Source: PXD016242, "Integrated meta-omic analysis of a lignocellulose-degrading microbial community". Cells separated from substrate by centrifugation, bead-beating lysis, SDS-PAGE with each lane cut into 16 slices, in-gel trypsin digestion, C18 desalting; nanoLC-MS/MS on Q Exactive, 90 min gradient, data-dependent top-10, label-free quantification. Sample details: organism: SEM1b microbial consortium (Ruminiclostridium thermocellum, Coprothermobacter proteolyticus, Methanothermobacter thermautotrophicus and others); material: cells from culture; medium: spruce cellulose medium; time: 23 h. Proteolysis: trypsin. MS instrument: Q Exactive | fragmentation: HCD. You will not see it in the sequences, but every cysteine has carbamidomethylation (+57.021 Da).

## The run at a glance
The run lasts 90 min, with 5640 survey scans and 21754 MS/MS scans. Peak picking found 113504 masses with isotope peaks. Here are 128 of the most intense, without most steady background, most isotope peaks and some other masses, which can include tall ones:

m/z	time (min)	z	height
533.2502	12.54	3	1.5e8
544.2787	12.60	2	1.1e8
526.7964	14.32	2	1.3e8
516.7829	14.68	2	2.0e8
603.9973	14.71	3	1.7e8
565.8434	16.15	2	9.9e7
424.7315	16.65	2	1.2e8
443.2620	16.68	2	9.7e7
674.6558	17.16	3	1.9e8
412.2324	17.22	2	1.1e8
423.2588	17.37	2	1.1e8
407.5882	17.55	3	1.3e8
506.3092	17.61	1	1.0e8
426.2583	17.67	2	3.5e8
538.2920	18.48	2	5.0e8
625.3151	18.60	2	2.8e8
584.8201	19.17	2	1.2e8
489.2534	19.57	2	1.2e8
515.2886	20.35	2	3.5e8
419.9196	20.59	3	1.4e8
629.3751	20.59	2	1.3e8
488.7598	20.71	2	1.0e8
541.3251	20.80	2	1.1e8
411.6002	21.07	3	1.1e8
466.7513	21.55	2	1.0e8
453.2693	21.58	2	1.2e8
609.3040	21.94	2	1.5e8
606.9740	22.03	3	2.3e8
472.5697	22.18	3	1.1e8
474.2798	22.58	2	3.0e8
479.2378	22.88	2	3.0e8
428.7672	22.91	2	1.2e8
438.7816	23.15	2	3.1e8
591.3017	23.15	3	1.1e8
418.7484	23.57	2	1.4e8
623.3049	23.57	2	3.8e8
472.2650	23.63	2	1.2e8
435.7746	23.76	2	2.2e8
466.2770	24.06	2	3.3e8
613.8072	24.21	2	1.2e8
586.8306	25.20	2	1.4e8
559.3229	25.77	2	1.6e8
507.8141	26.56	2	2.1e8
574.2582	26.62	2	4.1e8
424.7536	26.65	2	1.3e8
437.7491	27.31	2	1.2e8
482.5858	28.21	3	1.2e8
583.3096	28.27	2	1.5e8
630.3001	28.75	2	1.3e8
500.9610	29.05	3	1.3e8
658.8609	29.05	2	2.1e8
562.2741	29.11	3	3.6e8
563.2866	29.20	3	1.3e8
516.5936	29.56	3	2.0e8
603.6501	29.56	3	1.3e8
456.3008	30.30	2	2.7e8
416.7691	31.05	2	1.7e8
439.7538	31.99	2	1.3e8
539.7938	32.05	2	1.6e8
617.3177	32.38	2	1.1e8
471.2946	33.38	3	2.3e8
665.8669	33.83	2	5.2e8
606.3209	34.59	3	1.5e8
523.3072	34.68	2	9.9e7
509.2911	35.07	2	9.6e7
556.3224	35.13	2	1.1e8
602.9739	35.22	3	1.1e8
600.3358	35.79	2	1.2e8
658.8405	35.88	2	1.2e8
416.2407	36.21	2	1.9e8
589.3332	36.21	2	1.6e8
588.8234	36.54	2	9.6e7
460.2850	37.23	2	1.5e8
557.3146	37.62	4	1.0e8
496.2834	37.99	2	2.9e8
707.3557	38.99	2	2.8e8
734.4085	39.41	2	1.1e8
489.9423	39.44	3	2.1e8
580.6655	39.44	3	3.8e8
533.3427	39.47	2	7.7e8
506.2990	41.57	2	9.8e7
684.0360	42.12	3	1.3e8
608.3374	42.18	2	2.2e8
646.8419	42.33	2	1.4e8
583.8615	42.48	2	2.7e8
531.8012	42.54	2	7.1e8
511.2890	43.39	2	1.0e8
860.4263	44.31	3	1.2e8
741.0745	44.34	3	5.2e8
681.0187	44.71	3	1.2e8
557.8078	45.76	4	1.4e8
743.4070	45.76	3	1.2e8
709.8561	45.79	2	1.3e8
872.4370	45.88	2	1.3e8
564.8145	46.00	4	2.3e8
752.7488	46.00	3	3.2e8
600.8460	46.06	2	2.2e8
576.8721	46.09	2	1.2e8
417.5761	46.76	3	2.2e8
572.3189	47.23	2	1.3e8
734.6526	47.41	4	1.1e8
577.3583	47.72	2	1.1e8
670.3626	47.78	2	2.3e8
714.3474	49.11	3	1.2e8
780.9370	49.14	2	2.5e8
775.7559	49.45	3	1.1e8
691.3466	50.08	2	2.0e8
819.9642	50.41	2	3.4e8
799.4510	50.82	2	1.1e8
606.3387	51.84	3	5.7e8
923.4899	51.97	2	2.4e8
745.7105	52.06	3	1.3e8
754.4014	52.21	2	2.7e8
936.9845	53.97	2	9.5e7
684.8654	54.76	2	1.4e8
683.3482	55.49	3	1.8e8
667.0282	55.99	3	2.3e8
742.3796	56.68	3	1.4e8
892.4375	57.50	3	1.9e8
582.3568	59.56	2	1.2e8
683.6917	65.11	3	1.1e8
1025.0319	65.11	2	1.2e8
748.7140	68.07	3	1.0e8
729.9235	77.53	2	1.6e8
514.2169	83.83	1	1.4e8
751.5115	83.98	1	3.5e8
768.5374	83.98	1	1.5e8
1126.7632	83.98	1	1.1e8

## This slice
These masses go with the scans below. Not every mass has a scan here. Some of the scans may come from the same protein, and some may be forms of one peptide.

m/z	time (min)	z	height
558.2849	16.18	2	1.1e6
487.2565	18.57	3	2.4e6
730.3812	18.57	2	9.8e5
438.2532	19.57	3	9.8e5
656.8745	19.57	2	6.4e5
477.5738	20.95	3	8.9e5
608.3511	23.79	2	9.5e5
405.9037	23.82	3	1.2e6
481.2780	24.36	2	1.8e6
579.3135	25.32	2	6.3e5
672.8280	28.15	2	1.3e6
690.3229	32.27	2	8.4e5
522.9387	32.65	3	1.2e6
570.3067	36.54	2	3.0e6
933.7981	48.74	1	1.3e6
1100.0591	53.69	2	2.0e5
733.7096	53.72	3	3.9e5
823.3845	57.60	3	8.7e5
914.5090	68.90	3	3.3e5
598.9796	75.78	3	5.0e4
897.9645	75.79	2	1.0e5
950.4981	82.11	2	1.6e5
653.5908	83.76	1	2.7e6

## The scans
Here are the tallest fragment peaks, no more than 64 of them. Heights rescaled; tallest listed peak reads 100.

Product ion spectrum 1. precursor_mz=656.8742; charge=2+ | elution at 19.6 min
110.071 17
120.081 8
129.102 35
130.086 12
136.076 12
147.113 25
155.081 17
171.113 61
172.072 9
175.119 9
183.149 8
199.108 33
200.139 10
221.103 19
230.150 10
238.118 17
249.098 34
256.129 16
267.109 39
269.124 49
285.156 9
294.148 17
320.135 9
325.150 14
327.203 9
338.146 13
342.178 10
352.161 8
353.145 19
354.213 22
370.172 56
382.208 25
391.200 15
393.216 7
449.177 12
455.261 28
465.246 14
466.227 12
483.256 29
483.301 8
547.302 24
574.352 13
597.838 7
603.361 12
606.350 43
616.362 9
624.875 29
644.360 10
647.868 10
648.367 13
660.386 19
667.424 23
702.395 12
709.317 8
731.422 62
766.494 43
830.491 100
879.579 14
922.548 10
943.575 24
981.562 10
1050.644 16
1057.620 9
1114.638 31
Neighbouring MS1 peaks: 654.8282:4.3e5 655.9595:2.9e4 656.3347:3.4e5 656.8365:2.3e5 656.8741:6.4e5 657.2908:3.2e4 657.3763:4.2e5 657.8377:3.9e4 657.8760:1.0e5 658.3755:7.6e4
Peak identities: 147.113 y(1)+, 294.148 y(2)+, 391.200 y(3)+, 547.302 y(4)+, 660.386 y(5)+, 731.422 y(6)+, 830.491 y(7)+, 943.575 y(8)+, 1057.620 y(9)+, 1114.638 y(10)+, 606.350 y(11)++, 199.108 b(2)+, 256.129 b(3)+, 370.172 b(4)+, 483.256 b(5)+, 922.548 b(9)+, 129.102 y(1)-H2O+, 130.086 y(1)-NH3+, 230.150 y(2)-CH4SO+, 327.203 y(3)-CH4SO+, 483.301 y(4)-CH4SO+, 667.424 y(6)-CH4SO+, 766.494 y(7)-CH4SO+, 879.579 y(8)-CH4SO+, 1050.644 y(10)-CH4SO+, 574.352 y(11)-CH4SO++, 597.838 y(11)-NH3++, 238.118 b(3)-H2O+, 352.161 b(4)-H2O+, 353.145 b(4)-NH3+, 465.246 b(5)-H2O+, 466.227 b(5)-NH3+, 171.113 a(2)+, 342.178 a(4)+, 455.261 a(5)+, 624.875 prec-CH4SO++, 647.868 prec-H2O++, 155.081 PG internal, 172.072 GN internal, 269.124 PGN internal, 285.156 GNI internal, 382.208 PGNI internal, 648.367 prec-H2O++ isotope
Leading candidate: TPGNIVAIRPM(ox)K, probability 99%
Protein: Cell shape-determining protein MreB (mreB, A3DBK0, Acetivibrio thermocellus)

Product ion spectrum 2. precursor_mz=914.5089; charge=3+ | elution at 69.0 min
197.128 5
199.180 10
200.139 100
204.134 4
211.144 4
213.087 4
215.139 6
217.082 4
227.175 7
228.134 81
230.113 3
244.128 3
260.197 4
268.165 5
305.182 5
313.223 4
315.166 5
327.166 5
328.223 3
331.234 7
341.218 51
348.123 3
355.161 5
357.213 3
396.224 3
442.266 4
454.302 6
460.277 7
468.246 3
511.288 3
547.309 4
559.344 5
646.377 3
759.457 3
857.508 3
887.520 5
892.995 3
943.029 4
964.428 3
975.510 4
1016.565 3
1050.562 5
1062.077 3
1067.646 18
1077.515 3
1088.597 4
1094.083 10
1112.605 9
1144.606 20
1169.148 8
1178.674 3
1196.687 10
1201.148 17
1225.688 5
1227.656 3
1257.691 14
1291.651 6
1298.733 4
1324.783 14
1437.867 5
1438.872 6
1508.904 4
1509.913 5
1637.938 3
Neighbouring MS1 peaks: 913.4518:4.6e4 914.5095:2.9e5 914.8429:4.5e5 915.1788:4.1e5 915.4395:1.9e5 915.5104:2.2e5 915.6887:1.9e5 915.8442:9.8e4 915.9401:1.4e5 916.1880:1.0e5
Peak identities: 260.197 y(2)+, 331.234 y(3)+, 460.277 y(4)+, 559.344 y(5)+, 857.508 y(8)+, 1067.646 y(10)+, 1196.687 y(11)+, 1324.783 y(12)+, 1437.867 y(13)+, 1508.904 y(14)+, 1637.938 y(15)+, 892.995 y(16)++, 1050.562 y(19)++, 1094.083 y(20)++, 1144.606 y(21)++, 1201.148 y(22)++, 1257.691 y(23)++, 228.134 b(2)+, 341.218 b(3)+, 454.302 b(4)+, 442.266 y(4)-H2O+, 1178.674 y(11)-H2O+, 1062.077 y(20)-CH4SO++, 1112.605 y(21)-CH4SO++, 1169.148 y(22)-CH4SO++, 1225.688 y(23)-CH4SO++, 200.139 a(2)+, 313.223 a(3)+, 197.128 IT-H2O internal, 199.180 II-CO internal, 211.144 PI internal, 215.139 IT internal, 217.082 SE internal, 227.175 II internal, 328.223 IIT internal, 348.123 M(ox)EA internal, 396.224 PINA internal, 1438.872 y(13)+ isotope, 1509.913 y(14)+ isotope
Leading candidate: NIIITSSEVM(ox)EAIKEPINAIVEAIK, probability 99%
Protein: Cell shape-determining protein MreB (mreB, A3DBK0, Acetivibrio thermocellus)

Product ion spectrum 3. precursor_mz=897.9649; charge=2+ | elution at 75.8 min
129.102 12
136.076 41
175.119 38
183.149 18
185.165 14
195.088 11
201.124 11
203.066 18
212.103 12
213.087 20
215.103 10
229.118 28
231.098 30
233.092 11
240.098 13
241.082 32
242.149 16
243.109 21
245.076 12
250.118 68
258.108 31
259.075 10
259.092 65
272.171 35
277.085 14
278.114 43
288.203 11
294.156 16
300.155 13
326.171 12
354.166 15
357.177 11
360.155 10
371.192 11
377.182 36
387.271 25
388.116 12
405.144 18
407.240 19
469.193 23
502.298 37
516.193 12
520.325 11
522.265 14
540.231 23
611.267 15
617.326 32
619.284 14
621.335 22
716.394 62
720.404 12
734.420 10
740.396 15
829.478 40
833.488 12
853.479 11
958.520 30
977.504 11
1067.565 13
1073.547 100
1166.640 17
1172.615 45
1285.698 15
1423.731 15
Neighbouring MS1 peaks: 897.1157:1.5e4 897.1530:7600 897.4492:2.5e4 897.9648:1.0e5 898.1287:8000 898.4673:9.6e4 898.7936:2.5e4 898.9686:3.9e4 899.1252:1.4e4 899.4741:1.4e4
Peak identities: 740.396 y(7)+, 853.479 y(8)+, 1067.565 y(10)+, 1166.640 y(11)+, 1423.731 y(14)+, 259.092 b(2)+, 229.118 y(2)-H2O+, 241.082 b(2)-H2O+, 354.166 b(3)-H2O+, 469.193 b(4)-H2O+, 540.231 b(5)-H2O+, 611.267 b(6)-H2O+, 231.098 a(2)+, 242.149 AAV internal, 258.108 DAA internal, 294.156 GHV internal, 300.155 IDA internal, 357.177 DAAV internal, 371.192 IDAA internal, 407.240 VLGH internal
Leading candidate: EEIDAAVDVLGHVISDL, probability 90%
Protein: Acetylornithine aminotransferase (argD, O27392, Methanothermobacter thermautotrophicus)

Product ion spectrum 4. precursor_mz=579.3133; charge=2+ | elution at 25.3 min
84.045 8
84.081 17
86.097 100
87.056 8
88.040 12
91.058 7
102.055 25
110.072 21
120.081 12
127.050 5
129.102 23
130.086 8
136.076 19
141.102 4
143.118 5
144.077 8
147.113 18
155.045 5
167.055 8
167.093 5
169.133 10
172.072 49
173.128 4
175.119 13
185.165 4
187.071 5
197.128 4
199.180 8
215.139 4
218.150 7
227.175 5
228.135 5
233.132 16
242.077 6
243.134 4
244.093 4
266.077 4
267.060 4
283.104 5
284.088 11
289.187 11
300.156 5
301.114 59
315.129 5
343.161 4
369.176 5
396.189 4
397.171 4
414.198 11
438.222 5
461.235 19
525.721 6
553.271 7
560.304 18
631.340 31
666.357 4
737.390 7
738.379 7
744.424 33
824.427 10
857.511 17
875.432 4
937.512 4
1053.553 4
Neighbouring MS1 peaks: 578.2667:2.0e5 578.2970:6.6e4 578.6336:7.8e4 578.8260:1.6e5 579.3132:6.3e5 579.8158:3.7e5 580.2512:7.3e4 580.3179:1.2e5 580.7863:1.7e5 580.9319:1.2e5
Peak identities: 147.113 y(1)+, 218.150 y(2)+, 289.187 y(3)+, 461.235 y(5)+, 560.304 y(6)+, 631.340 y(7)+, 744.424 y(8)+, 857.511 y(9)+, 172.072 b(2)+, 301.114 b(3)+, 414.198 b(4)+, 129.102 y(1)-H2O+, 130.086 y(1)-NH3+, 155.045 b(2)-NH3+, 283.104 b(3)-H2O+, 284.088 b(3)-NH3+, 396.189 b(4)-H2O+, 397.171 b(4)-NH3+, 87.056 a(1)+, 144.077 a(2)+, 187.071 GE internal, 199.180 IL-CO internal, 215.139 EI-CO internal, 227.175 IL internal, 228.135 AVG internal, 243.134 EI internal, 244.093 GDA internal, 300.156 GEI internal, 315.129 GDAA internal, 343.161 AVGD internal, 84.045 imm. E-H2O, 84.081 imm. K-NH3, 86.097 imm. L/I, 88.040 imm. D, 102.055 imm. E
Leading candidate: NGEILAVGDAAK, probability 99%
Protein: Cell shape-determining protein MreB (mreB, A3DBK0, Acetivibrio thermocellus)

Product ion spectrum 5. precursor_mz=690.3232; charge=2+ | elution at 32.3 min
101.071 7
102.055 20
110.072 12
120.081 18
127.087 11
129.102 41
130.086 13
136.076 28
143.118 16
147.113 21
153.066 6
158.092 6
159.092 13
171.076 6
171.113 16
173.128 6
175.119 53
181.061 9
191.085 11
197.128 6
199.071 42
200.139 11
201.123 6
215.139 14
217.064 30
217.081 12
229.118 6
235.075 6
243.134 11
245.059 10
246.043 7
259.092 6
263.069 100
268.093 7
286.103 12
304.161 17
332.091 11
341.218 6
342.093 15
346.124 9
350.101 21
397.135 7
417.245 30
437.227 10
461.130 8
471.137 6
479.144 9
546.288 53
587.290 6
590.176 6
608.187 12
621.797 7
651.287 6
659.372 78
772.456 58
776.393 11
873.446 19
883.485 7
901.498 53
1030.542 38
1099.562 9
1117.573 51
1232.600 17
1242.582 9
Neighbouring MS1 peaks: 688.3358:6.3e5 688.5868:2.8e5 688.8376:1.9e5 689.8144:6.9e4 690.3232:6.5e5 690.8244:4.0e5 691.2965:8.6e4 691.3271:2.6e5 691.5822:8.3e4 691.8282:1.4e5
Peak identities: 175.119 y(1)+, 304.161 y(2)+, 417.245 y(3)+, 546.288 y(4)+, 659.372 y(5)+, 772.456 y(6)+, 901.498 y(7)+, 1030.542 y(8)+, 1117.573 y(9)+, 1232.600 y(10)+, 263.069 b(2)+, 350.101 b(3)+, 479.144 b(4)+, 608.187 b(5)+, 158.092 y(1)-NH3+, 883.485 y(7)-H2O+, 1099.562 y(9)-H2O+, 199.071 b(2)-CH4SO+, 245.059 b(2)-H2O+, 286.103 b(3)-CH4SO+, 332.091 b(3)-H2O+, 461.130 b(4)-H2O+, 590.176 b(5)-H2O+, 235.075 a(2)+, 215.139 EI-CO internal, 217.081 SE internal, 243.134 EI internal, 259.092 EE internal, 346.124 SEE internal, 102.055 imm. E
Leading candidate: M(ox)DSEEIIELER, probability 99%
Protein: Acetylornithine aminotransferase (argD, O27392, Methanothermobacter thermautotrophicus)

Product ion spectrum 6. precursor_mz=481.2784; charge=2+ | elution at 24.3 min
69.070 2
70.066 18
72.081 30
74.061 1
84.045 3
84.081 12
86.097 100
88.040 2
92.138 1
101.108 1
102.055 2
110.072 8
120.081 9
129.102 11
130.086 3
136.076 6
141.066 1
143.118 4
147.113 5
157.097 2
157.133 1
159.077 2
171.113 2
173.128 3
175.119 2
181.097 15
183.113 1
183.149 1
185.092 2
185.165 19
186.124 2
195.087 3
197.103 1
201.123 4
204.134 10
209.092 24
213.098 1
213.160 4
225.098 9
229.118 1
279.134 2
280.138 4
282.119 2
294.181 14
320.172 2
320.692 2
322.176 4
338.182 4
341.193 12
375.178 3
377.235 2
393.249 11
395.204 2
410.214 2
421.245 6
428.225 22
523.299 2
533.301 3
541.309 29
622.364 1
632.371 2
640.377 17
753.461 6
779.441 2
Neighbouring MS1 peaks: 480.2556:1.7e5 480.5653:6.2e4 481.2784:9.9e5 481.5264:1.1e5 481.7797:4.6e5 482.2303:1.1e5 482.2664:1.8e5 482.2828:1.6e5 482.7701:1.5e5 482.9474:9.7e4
Peak identities: 147.113 y(1)+, 204.134 y(2)+, 341.193 y(3)+, 428.225 y(4)+, 541.309 y(5)+, 640.377 y(6)+, 320.692 y(6)++, 753.461 y(7)+, 377.235 y(7)++, 209.092 b(2)+, 322.176 b(3)+, 421.245 b(4)+, 129.102 y(1)-H2O+, 130.086 y(1)-NH3+, 186.124 y(2)-H2O+, 410.214 y(4)-H2O+, 523.299 y(5)-H2O+, 622.364 y(6)-H2O+, 84.045 a(1)+, 181.097 a(2)+, 294.181 a(3)+, 393.249 a(4)+, 173.128 LS-CO internal, 183.113 LS-H2O internal, 185.165 IV-CO internal, 195.087 HG internal, 197.103 SH-CO internal, 201.123 LS internal, 213.160 IV internal, 225.098 SH internal, 282.119 SHG internal, 320.172 LSH-H2O internal, 338.182 LSH internal, 395.204 LSHG internal, 70.066 imm. P, 72.081 imm. V, 84.081 imm. K-NH3, 86.097 imm. L/I, 101.108 imm. K, 110.072 imm. H
Leading candidate: (pyro)-QPIVLSHGK, probability 99%
Protein: Acetylornithine aminotransferase (argD, O27392, Methanothermobacter thermautotrophicus)

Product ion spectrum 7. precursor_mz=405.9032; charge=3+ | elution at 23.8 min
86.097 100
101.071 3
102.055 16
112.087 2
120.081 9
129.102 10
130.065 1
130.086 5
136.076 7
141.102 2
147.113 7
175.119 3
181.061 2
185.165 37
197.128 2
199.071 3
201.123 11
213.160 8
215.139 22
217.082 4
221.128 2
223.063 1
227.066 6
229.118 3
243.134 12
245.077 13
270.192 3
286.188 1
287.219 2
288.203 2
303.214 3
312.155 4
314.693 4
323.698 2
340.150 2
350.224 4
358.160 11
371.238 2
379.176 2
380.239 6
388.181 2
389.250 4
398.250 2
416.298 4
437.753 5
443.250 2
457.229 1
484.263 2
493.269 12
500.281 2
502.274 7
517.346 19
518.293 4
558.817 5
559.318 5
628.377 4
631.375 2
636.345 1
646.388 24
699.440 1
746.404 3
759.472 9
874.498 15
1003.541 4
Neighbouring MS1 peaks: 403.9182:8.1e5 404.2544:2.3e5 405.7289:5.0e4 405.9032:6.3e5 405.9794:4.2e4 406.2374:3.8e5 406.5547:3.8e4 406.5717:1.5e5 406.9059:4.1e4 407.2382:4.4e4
Peak identities: 147.113 y(1)+, 303.214 y(2)+, 416.298 y(3)+, 517.346 y(4)+, 646.388 y(5)+, 323.698 y(5)++, 759.472 y(6)+, 380.239 y(6)++, 874.498 y(7)+, 437.753 y(7)++, 1003.541 y(8)+, 502.274 y(8)++, 558.817 y(9)++, 213.160 b(2)+, 457.229 b(4)+, 129.102 y(1)-H2O+, 130.086 y(1)-NH3+, 286.188 y(2)-NH3+, 628.377 y(5)-H2O+, 314.693 y(5)-H2O++, 371.238 y(6)-H2O++, 493.269 y(8)-H2O++, 185.165 a(2)+, 197.128 TL-H2O internal, 201.123 DI-CO internal, 215.139 TL internal, 217.082 ED-CO internal, 227.066 ED-H2O internal, 229.118 DI internal, 243.134 LE internal, 245.077 ED internal, 270.192 LR internal, 340.150 LED-H2O internal, 358.160 LED internal, 500.281 ETLR internal, 86.097 imm. L/I, 102.055 imm. E, 112.087 imm. R-NH3, 559.318 y(9)++ isotope
Leading candidate: VLEDIETLRK, probability 99%
Protein: Cell shape-determining protein MreB (mreB, A3DBK0, Acetivibrio thermocellus)

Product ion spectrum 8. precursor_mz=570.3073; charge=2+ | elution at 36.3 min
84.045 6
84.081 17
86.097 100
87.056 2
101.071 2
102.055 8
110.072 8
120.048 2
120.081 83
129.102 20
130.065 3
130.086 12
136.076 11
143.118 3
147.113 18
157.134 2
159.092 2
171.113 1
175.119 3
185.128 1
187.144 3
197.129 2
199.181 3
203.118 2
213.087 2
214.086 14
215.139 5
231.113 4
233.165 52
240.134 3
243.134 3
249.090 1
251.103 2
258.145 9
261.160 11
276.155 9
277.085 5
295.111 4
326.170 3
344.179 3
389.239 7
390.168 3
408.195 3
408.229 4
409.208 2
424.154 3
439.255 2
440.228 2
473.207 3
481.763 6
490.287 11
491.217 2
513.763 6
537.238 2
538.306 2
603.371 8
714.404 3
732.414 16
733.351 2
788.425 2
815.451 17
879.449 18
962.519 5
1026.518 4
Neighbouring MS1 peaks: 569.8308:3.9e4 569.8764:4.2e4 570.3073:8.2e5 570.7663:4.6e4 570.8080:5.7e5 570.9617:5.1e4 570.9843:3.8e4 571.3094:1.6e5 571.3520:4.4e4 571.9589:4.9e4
Peak identities: 147.113 y(1)+, 276.155 y(2)+, 389.239 y(3)+, 490.287 y(4)+, 603.371 y(5)+, 732.414 y(6)+, 879.449 y(7)+, 440.228 y(7)++, 1026.518 y(8)+, 513.763 y(8)++, 261.160 b(2)+, 408.195 b(3)+, 537.238 b(4)+, 129.102 y(1)-H2O+, 130.086 y(1)-NH3+, 258.145 y(2)-H2O+, 714.404 y(6)-H2O+, 815.451 y(7)-CH4SO+, 408.229 y(7)-CH4SO++, 962.519 y(8)-CH4SO+, 481.763 y(8)-CH4SO++, 233.165 a(2)+, 538.306 prec-CH4SO++, 187.144 LT-CO internal, 197.129 LT-H2O internal, 215.139 LT internal, 243.134 EL internal, 249.090 M(ox)E-CO internal, 277.085 M(ox)E internal, 295.111 FM(ox) internal, 326.170 ELT-H2O internal, 344.179 ELT internal, 390.168 M(ox)EL internal, 424.154 FM(ox)E internal, 491.217 M(ox)ELT internal, 84.045 imm. E-H2O, 84.081 imm. K-NH3, 86.097 imm. L/I, 102.055 imm. E, 120.081 imm. F
Leading candidate: LFM(ox)ELTLEK, probability 99%
Protein: DNA-directed RNA polymerase subunit alpha (rpoA, F4LSW3, Tepidanaerobacter acetatoxydans)

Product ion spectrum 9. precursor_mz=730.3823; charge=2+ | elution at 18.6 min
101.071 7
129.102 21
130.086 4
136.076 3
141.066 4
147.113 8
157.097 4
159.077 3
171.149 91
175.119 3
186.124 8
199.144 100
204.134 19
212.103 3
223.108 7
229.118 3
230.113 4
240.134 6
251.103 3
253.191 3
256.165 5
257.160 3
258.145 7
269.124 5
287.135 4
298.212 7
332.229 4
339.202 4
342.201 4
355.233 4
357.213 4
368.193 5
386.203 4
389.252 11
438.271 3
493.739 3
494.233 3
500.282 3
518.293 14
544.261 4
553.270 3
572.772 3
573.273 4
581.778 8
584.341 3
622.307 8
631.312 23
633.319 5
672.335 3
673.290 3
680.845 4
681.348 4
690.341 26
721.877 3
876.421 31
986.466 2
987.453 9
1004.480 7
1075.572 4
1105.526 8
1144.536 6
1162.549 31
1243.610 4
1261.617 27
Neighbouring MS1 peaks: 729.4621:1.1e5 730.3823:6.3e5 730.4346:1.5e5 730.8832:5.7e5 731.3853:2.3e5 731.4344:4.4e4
Peak identities: 147.113 y(1)+, 204.134 y(2)+, 332.229 y(3)+, 389.252 y(4)+, 518.293 y(5)+, 633.319 y(6)+, 690.341 y(7)+, 876.421 y(8)+, 1004.480 y(9)+, 1105.526 y(10)+, 553.270 y(10)++, 1162.549 y(11)+, 581.778 y(11)++, 1261.617 y(12)+, 631.312 y(12)++, 680.845 y(13)++, 199.144 b(2)+, 298.212 b(3)+, 355.233 b(4)+, 584.341 b(6)+, 129.102 y(1)-H2O+, 130.086 y(1)-NH3+, 186.124 y(2)-H2O+, 500.282 y(5)-H2O+, 672.335 y(7)-H2O+, 986.466 y(9)-H2O+, 987.453 y(9)-NH3+, 493.739 y(9)-H2O++, 494.233 y(9)-NH3++, 544.261 y(10)-H2O++, 1144.536 y(11)-H2O+, 572.772 y(11)-H2O++, 1243.610 y(12)-H2O+, 622.307 y(12)-H2O++, 438.271 b(5)-H2O+, 171.149 a(2)+, 141.066 GT-H2O internal, 157.097 VG internal, 159.077 GT internal, 212.103 TQ-H2O internal, 230.113 TQ internal, 240.134 VGT-H2O internal, 256.165 VVG internal, 258.145 VGT internal, 269.124 GTQ-H2O internal, 287.135 GTQ internal, 357.213 VVGT internal, 386.203 VGTQ internal, 101.071 imm. Q, 573.273 y(11)-H2O++ isotope, 681.348 y(13)++ isotope
Leading candidate: VVVGTQWGDEGKGK, probability 99%
Protein: Adenylosuccinate synthetase (purA, A3DK09, Acetivibrio thermocellus)

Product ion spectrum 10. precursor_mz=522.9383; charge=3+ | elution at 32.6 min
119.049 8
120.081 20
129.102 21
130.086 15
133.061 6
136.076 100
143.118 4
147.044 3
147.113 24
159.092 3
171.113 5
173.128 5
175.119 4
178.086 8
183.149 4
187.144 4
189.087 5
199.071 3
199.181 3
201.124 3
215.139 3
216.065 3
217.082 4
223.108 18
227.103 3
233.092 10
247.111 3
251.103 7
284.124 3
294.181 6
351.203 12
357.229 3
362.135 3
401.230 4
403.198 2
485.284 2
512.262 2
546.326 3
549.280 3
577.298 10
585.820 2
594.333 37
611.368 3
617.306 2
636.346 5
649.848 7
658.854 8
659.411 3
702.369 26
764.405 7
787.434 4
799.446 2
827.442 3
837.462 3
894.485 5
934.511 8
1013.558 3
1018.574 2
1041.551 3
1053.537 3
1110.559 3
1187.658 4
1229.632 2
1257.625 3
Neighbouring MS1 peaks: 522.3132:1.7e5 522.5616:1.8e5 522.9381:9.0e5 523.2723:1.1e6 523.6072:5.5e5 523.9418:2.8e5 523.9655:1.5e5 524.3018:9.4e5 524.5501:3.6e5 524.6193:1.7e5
Peak identities: 147.113 y(1)+, 294.181 y(2)+, 351.203 y(3)+, 577.298 y(5)+, 787.434 y(7)+, 1187.658 y(10)+, 594.333 y(10)++, 658.854 y(11)++, 702.369 y(12)++, 251.103 b(2)+, 129.102 y(1)-H2O+, 130.086 y(1)-NH3+, 585.820 y(10)-NH3++, 649.848 y(11)-H2O++, 233.092 b(2)-H2O+, 362.135 b(3)-H2O+, 223.108 a(2)+, 189.087 SE-CO internal, 199.071 SE-H2O internal, 217.082 SE internal, 227.103 EP internal, 284.124 PEG internal, 401.230 PFR internal, 611.368 PFRPL internal, 120.081 imm. F, 136.076 imm. Y
Leading candidate: YSEPFRPLPEGFK, probability 99%
Protein: Acetylornithine aminotransferase (argD, O27392, Methanothermobacter thermautotrophicus)

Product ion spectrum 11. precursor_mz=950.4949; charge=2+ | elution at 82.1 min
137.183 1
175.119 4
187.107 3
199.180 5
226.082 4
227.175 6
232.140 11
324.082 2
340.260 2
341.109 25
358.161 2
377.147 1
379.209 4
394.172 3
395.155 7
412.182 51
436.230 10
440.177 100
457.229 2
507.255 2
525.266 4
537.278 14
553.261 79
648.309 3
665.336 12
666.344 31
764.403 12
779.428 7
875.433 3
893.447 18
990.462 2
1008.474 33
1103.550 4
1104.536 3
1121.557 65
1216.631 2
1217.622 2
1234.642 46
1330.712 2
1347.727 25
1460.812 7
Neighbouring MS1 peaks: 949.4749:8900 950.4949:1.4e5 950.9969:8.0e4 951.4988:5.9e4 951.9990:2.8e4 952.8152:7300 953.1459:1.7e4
Peak identities: 175.119 y(1)+, 232.140 y(2)+, 379.209 y(3)+, 436.230 y(4)+, 537.278 y(5)+, 665.336 y(6)+, 764.403 y(7)+, 893.447 y(8)+, 1008.474 y(9)+, 1121.557 y(10)+, 1234.642 y(11)+, 1347.727 y(12)+, 1460.812 y(13)+, 226.082 b(2)+, 341.109 b(3)+, 440.177 b(4)+, 553.261 b(5)+, 666.344 b(6)+, 779.428 b(7)+, 648.309 y(6)-NH3+, 875.433 y(8)-H2O+, 990.462 y(9)-H2O+, 1103.550 y(10)-H2O+, 1104.536 y(10)-NH3+, 1216.631 y(11)-H2O+, 324.082 b(3)-NH3+, 412.182 a(4)+, 525.266 a(5)+, 199.180 LL-CO internal, 227.175 LL internal, 340.260 LLI internal, 358.161 LDE internal, 457.229 LDEV internal
Leading candidate: (pyro)-QNDVLLILDEVQTGFGR, probability 99%
Protein: Acetylornithine aminotransferase (argD, O27392, Methanothermobacter thermautotrophicus)

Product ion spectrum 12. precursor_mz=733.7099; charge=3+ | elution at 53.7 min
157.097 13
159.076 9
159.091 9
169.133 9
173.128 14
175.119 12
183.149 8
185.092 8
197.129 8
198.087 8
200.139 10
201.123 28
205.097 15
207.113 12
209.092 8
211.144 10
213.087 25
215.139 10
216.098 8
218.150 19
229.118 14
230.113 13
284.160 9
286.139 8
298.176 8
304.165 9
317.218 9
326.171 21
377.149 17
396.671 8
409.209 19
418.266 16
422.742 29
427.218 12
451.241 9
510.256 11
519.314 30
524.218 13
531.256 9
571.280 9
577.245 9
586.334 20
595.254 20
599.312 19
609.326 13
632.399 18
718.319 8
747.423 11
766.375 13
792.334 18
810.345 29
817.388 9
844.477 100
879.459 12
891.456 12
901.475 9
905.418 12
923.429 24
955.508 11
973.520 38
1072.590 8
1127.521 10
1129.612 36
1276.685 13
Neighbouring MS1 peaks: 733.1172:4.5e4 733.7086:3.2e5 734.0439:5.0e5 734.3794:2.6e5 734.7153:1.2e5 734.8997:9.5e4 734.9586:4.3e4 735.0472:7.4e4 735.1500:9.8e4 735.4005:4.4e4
Peak identities: 218.150 y(2)+, 317.218 y(3)+, 418.266 y(4)+, 519.314 y(5)+, 632.399 y(6)+, 747.423 y(7)+, 844.477 y(8)+, 422.742 y(8)++, 973.520 y(9)+, 1072.590 y(10)+, 1129.612 y(11)+, 1276.685 y(12)+, 159.076 b(2)+, 230.113 b(3)+, 377.149 b(4)+, 524.218 b(5)+, 595.254 b(6)+, 810.345 b(8)+, 923.429 b(9)+, 1127.521 b(11)+, 200.139 y(2)-H2O+, 201.123 y(2)-NH3+, 955.508 y(9)-H2O+, 531.256 b(6)-CH4SO+, 577.245 b(6)-H2O+, 792.334 b(8)-H2O+, 905.418 b(9)-H2O+, 157.097 GV internal, 185.092 PD-CO internal, 197.129 IT-H2O internal, 198.087 SQ-H2O internal, 205.097 FG internal, 213.087 PD internal, 215.139 IT internal, 216.098 SQ internal, 229.118 VE internal, 286.139 GVE internal, 304.165 FGV internal, 326.171 VEP internal, 427.218 PDIT internal
Leading candidate: TGAM(ox)FASQLFGVEPDITTVAK, probability 99%
Protein: Acetylornithine aminotransferase (argD, O27392, Methanothermobacter thermautotrophicus)

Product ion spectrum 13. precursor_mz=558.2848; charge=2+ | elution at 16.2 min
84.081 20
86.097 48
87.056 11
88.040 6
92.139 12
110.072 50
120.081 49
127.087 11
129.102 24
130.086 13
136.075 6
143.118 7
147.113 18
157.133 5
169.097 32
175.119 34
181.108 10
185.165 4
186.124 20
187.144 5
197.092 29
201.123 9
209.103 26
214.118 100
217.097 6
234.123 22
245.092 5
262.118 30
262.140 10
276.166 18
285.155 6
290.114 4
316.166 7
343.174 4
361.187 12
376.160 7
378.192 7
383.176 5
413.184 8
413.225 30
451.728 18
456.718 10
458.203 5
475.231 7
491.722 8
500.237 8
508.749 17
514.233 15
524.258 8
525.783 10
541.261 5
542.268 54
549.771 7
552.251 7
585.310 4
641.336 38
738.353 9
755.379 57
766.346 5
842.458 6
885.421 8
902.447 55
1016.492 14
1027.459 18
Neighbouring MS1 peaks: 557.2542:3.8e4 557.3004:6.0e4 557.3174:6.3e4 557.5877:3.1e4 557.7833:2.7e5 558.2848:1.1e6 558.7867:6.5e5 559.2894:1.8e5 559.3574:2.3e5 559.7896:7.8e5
Peak identities: 175.119 y(1)+, 276.166 y(2)+, 413.225 y(3)+, 542.268 y(4)+, 641.336 y(5)+, 755.379 y(6)+, 378.192 y(6)++, 902.447 y(7)+, 451.728 y(7)++, 1016.492 y(8)+, 508.749 y(8)++, 214.118 b(2)+, 361.187 b(3)+, 475.231 b(4)+, 524.258 y(4)-H2O+, 738.353 y(6)-NH3+, 885.421 y(7)-NH3+, 500.237 y(8)-NH3++, 197.092 b(2)-NH3+, 343.174 b(3)-H2O+, 458.203 b(4)-NH3+, 186.124 a(2)+, 549.771 prec-NH3++, 234.123 NF-CO internal, 262.118 NF internal, 376.160 NFN internal, 87.056 imm. N, 110.072 imm. H, 120.081 imm. F
Leading candidate: VNFNVEHTR, probability 99%
Protein: DNA-directed RNA polymerase subunit alpha (rpoA, F4LSW3, Tepidanaerobacter acetatoxydans)

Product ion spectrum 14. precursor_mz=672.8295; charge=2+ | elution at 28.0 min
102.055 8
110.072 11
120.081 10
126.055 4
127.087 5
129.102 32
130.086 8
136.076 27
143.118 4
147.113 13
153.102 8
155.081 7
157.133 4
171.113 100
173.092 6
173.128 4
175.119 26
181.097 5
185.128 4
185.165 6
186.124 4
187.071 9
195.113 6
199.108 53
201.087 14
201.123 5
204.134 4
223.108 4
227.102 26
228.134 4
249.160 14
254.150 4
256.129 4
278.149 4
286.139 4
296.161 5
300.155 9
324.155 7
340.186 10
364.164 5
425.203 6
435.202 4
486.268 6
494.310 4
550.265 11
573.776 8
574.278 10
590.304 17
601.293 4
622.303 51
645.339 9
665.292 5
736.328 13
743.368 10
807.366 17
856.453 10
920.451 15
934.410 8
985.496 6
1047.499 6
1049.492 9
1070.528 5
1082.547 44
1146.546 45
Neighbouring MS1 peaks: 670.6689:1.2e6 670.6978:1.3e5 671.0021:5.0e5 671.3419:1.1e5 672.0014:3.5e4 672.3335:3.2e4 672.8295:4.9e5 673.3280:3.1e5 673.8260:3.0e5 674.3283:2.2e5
Peak identities: 175.119 y(1)+, 550.265 y(4)+, 665.292 y(5)+, 736.328 y(6)+, 807.366 y(7)+, 920.451 y(8)+, 1049.492 y(9)+, 1146.546 y(10)+, 573.776 y(10)++, 622.303 y(11)++, 199.108 b(2)+, 296.161 b(3)+, 425.203 b(4)+, 486.268 y(4)-CH4SO+, 601.293 y(5)-CH4SO+, 743.368 y(7)-CH4SO+, 856.453 y(8)-CH4SO+, 985.496 y(9)-CH4SO+, 1082.547 y(10)-CH4SO+, 590.304 y(11)-CH4SO++, 181.097 b(2)-H2O+, 278.149 b(3)-H2O+, 171.113 a(2)+, 157.133 LA-CO internal, 185.128 LA internal, 187.071 AD internal, 195.113 PP internal, 227.102 PE internal, 300.155 ADI internal, 324.155 PPE internal, 340.186 PEL internal, 102.055 imm. E, 574.278 y(10)++ isotope
Leading candidate: TPPELAADIM(ox)DR, probability 99%
Protein: Cell shape-determining protein MreB (mreB, A3DBK0, Acetivibrio thermocellus)

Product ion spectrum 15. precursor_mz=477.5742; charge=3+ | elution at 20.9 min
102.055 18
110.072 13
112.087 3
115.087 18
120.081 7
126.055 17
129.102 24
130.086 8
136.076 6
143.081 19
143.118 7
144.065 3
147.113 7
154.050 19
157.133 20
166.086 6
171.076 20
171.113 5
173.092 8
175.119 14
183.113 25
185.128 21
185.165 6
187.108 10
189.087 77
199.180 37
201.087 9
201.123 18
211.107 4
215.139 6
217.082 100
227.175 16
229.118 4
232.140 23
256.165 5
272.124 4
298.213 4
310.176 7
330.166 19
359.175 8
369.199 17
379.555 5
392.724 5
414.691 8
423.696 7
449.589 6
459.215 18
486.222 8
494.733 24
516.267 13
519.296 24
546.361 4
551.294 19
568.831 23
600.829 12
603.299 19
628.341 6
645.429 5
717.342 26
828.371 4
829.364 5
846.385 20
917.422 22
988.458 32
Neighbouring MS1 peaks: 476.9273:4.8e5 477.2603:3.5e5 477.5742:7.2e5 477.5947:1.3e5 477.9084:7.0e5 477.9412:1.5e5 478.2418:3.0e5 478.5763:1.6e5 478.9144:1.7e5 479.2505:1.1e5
Peak identities: 175.119 y(1)+, 232.140 y(2)+, 369.199 y(3)+, 516.267 y(4)+, 603.299 y(5)+, 717.342 y(6)+, 359.175 y(6)++, 846.385 y(7)+, 423.696 y(7)++, 917.422 y(8)+, 459.215 y(8)++, 988.458 y(9)+, 494.733 y(9)++, 217.082 b(2)+, 330.166 b(3)+, 828.371 y(7)-H2O+, 829.364 y(7)-NH3+, 414.691 y(7)-H2O++, 486.222 y(9)-NH3++, 189.087 a(2)+, 115.087 AA-CO internal, 143.081 AA internal, 157.133 IA-CO internal, 173.092 AE-CO internal, 185.128 IA internal, 199.180 II-CO internal, 201.087 AE internal, 227.175 II internal, 256.165 IAA internal, 272.124 AAE internal, 298.213 IIA internal, 102.055 imm. E, 110.072 imm. H, 112.087 imm. R-NH3, 120.081 imm. F
Leading candidate: SEIIAAENSFHGR, probability 99%
Protein: Acetylornithine aminotransferase (argD, O27392, Methanothermobacter thermautotrophicus)

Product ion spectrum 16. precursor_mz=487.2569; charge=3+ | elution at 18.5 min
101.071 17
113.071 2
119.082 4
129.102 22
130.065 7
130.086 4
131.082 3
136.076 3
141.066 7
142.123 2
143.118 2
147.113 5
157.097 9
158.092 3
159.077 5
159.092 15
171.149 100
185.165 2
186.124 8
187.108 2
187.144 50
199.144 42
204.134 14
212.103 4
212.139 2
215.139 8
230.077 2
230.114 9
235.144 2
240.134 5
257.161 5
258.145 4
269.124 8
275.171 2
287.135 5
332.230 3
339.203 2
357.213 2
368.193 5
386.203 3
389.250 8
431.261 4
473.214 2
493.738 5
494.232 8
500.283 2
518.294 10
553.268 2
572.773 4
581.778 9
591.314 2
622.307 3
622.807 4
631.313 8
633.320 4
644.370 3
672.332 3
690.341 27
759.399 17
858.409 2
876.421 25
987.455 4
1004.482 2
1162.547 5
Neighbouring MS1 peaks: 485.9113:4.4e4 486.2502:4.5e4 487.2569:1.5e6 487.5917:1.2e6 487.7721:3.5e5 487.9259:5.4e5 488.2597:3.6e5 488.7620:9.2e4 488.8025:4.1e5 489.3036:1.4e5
Same neutral mass as scan 9, at another charge and at about the same time. The peaks in common include scan 9's y(6)+, y(7)+, y(8)+, y(9)+, y(10)++, y(11)+, y(11)++ and y(12)++.
Peak identities: 147.113 y(1)+, 204.134 y(2)+, 332.230 y(3)+, 389.250 y(4)+, 518.294 y(5)+, 633.320 y(6)+, 690.341 y(7)+, 876.421 y(8)+, 1004.482 y(9)+, 553.268 y(10)++, 1162.547 y(11)+, 581.778 y(11)++, 631.313 y(12)++, 199.144 b(2)+, 129.102 y(1)-H2O+, 130.086 y(1)-NH3+, 186.124 y(2)-H2O+, 187.108 y(2)-NH3+, 500.283 y(5)-H2O+, 672.332 y(7)-H2O+, 858.409 y(8)-H2O+, 987.455 y(9)-NH3+, 493.738 y(9)-H2O++, 494.232 y(9)-NH3++, 572.773 y(11)-H2O++, 622.307 y(12)-H2O++, 171.149 a(2)+, 131.082 GT-CO internal, 141.066 GT-H2O internal, 157.097 VG internal, 159.077 GT internal, 212.103 TQ-H2O internal, 230.114 TQ internal, 240.134 VGT-H2O internal, 258.145 VGT internal, 269.124 GTQ-H2O internal, 287.135 GTQ internal, 357.213 VVGT internal, 386.203 VGTQ internal, 473.214 GTQW internal, 101.071 imm. Q, 159.092 imm. W, 622.807 y(12)-H2O++ isotope
Leading candidate: VVVGTQWGDEGKGK, probability 99%
Protein: Adenylosuccinate synthetase (purA, A3DK09, Acetivibrio thermocellus)

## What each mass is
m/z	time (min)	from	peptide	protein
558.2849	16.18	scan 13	VNFNVEHTR	rpoA
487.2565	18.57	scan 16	VVVGTQWGDEGKGK	purA
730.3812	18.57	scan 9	VVVGTQWGDEGKGK	purA
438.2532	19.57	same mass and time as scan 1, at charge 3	TPGNIVAIRPM(ox)K	mreB
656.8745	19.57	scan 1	TPGNIVAIRPM(ox)K	mreB
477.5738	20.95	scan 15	SEIIAAENSFHGR	argD
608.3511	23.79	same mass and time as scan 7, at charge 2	VLEDIETLRK	mreB
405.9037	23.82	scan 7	VLEDIETLRK	mreB
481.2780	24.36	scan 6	(pyro)-QPIVLSHGK	argD
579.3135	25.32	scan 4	NGEILAVGDAAK	mreB
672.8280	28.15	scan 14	TPPELAADIM(ox)DR	mreB
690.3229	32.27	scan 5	M(ox)DSEEIIELER	argD
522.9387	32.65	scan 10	YSEPFRPLPEGFK	argD
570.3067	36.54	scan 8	LFM(ox)ELTLEK	rpoA
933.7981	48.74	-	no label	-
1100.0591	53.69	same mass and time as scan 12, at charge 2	TGAM(ox)FASQLFGVEPDITTVAK	argD
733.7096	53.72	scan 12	TGAM(ox)FASQLFGVEPDITTVAK	argD
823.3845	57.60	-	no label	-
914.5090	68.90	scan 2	NIIITSSEVM(ox)EAIKEPINAIVEAIK	mreB
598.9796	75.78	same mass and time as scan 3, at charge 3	EEIDAAVDVLGHVISDL	argD
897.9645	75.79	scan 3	EEIDAAVDVLGHVISDL	argD
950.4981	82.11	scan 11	(pyro)-QNDVLLILDEVQTGFGR	argD
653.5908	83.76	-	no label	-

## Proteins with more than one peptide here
- Scans 1, 2, 4, 7 and 14: 5 peptides of Cell shape-determining protein MreB (mreB, A3DBK0, Acetivibrio thermocellus). These scans cover residues 40-51, 57-68, 238-262, 268-279 and 322-331 of its 340 residues.
- Scans 3, 5, 6, 10, 11, 12 and 15: 7 peptides of Acetylornithine aminotransferase (argD, O27392, Methanothermobacter thermautotrophicus). These scans cover residues 1-11, 21-29, 123-135, 148-160, 209-246 and 374-390 of its 390 residues.
- Scans 8 and 13: 2 peptides of DNA-directed RNA polymerase subunit alpha (rpoA, F4LSW3, Tepidanaerobacter acetatoxydans). These scans cover residues 136-144 and 176-184 of its 315 residues.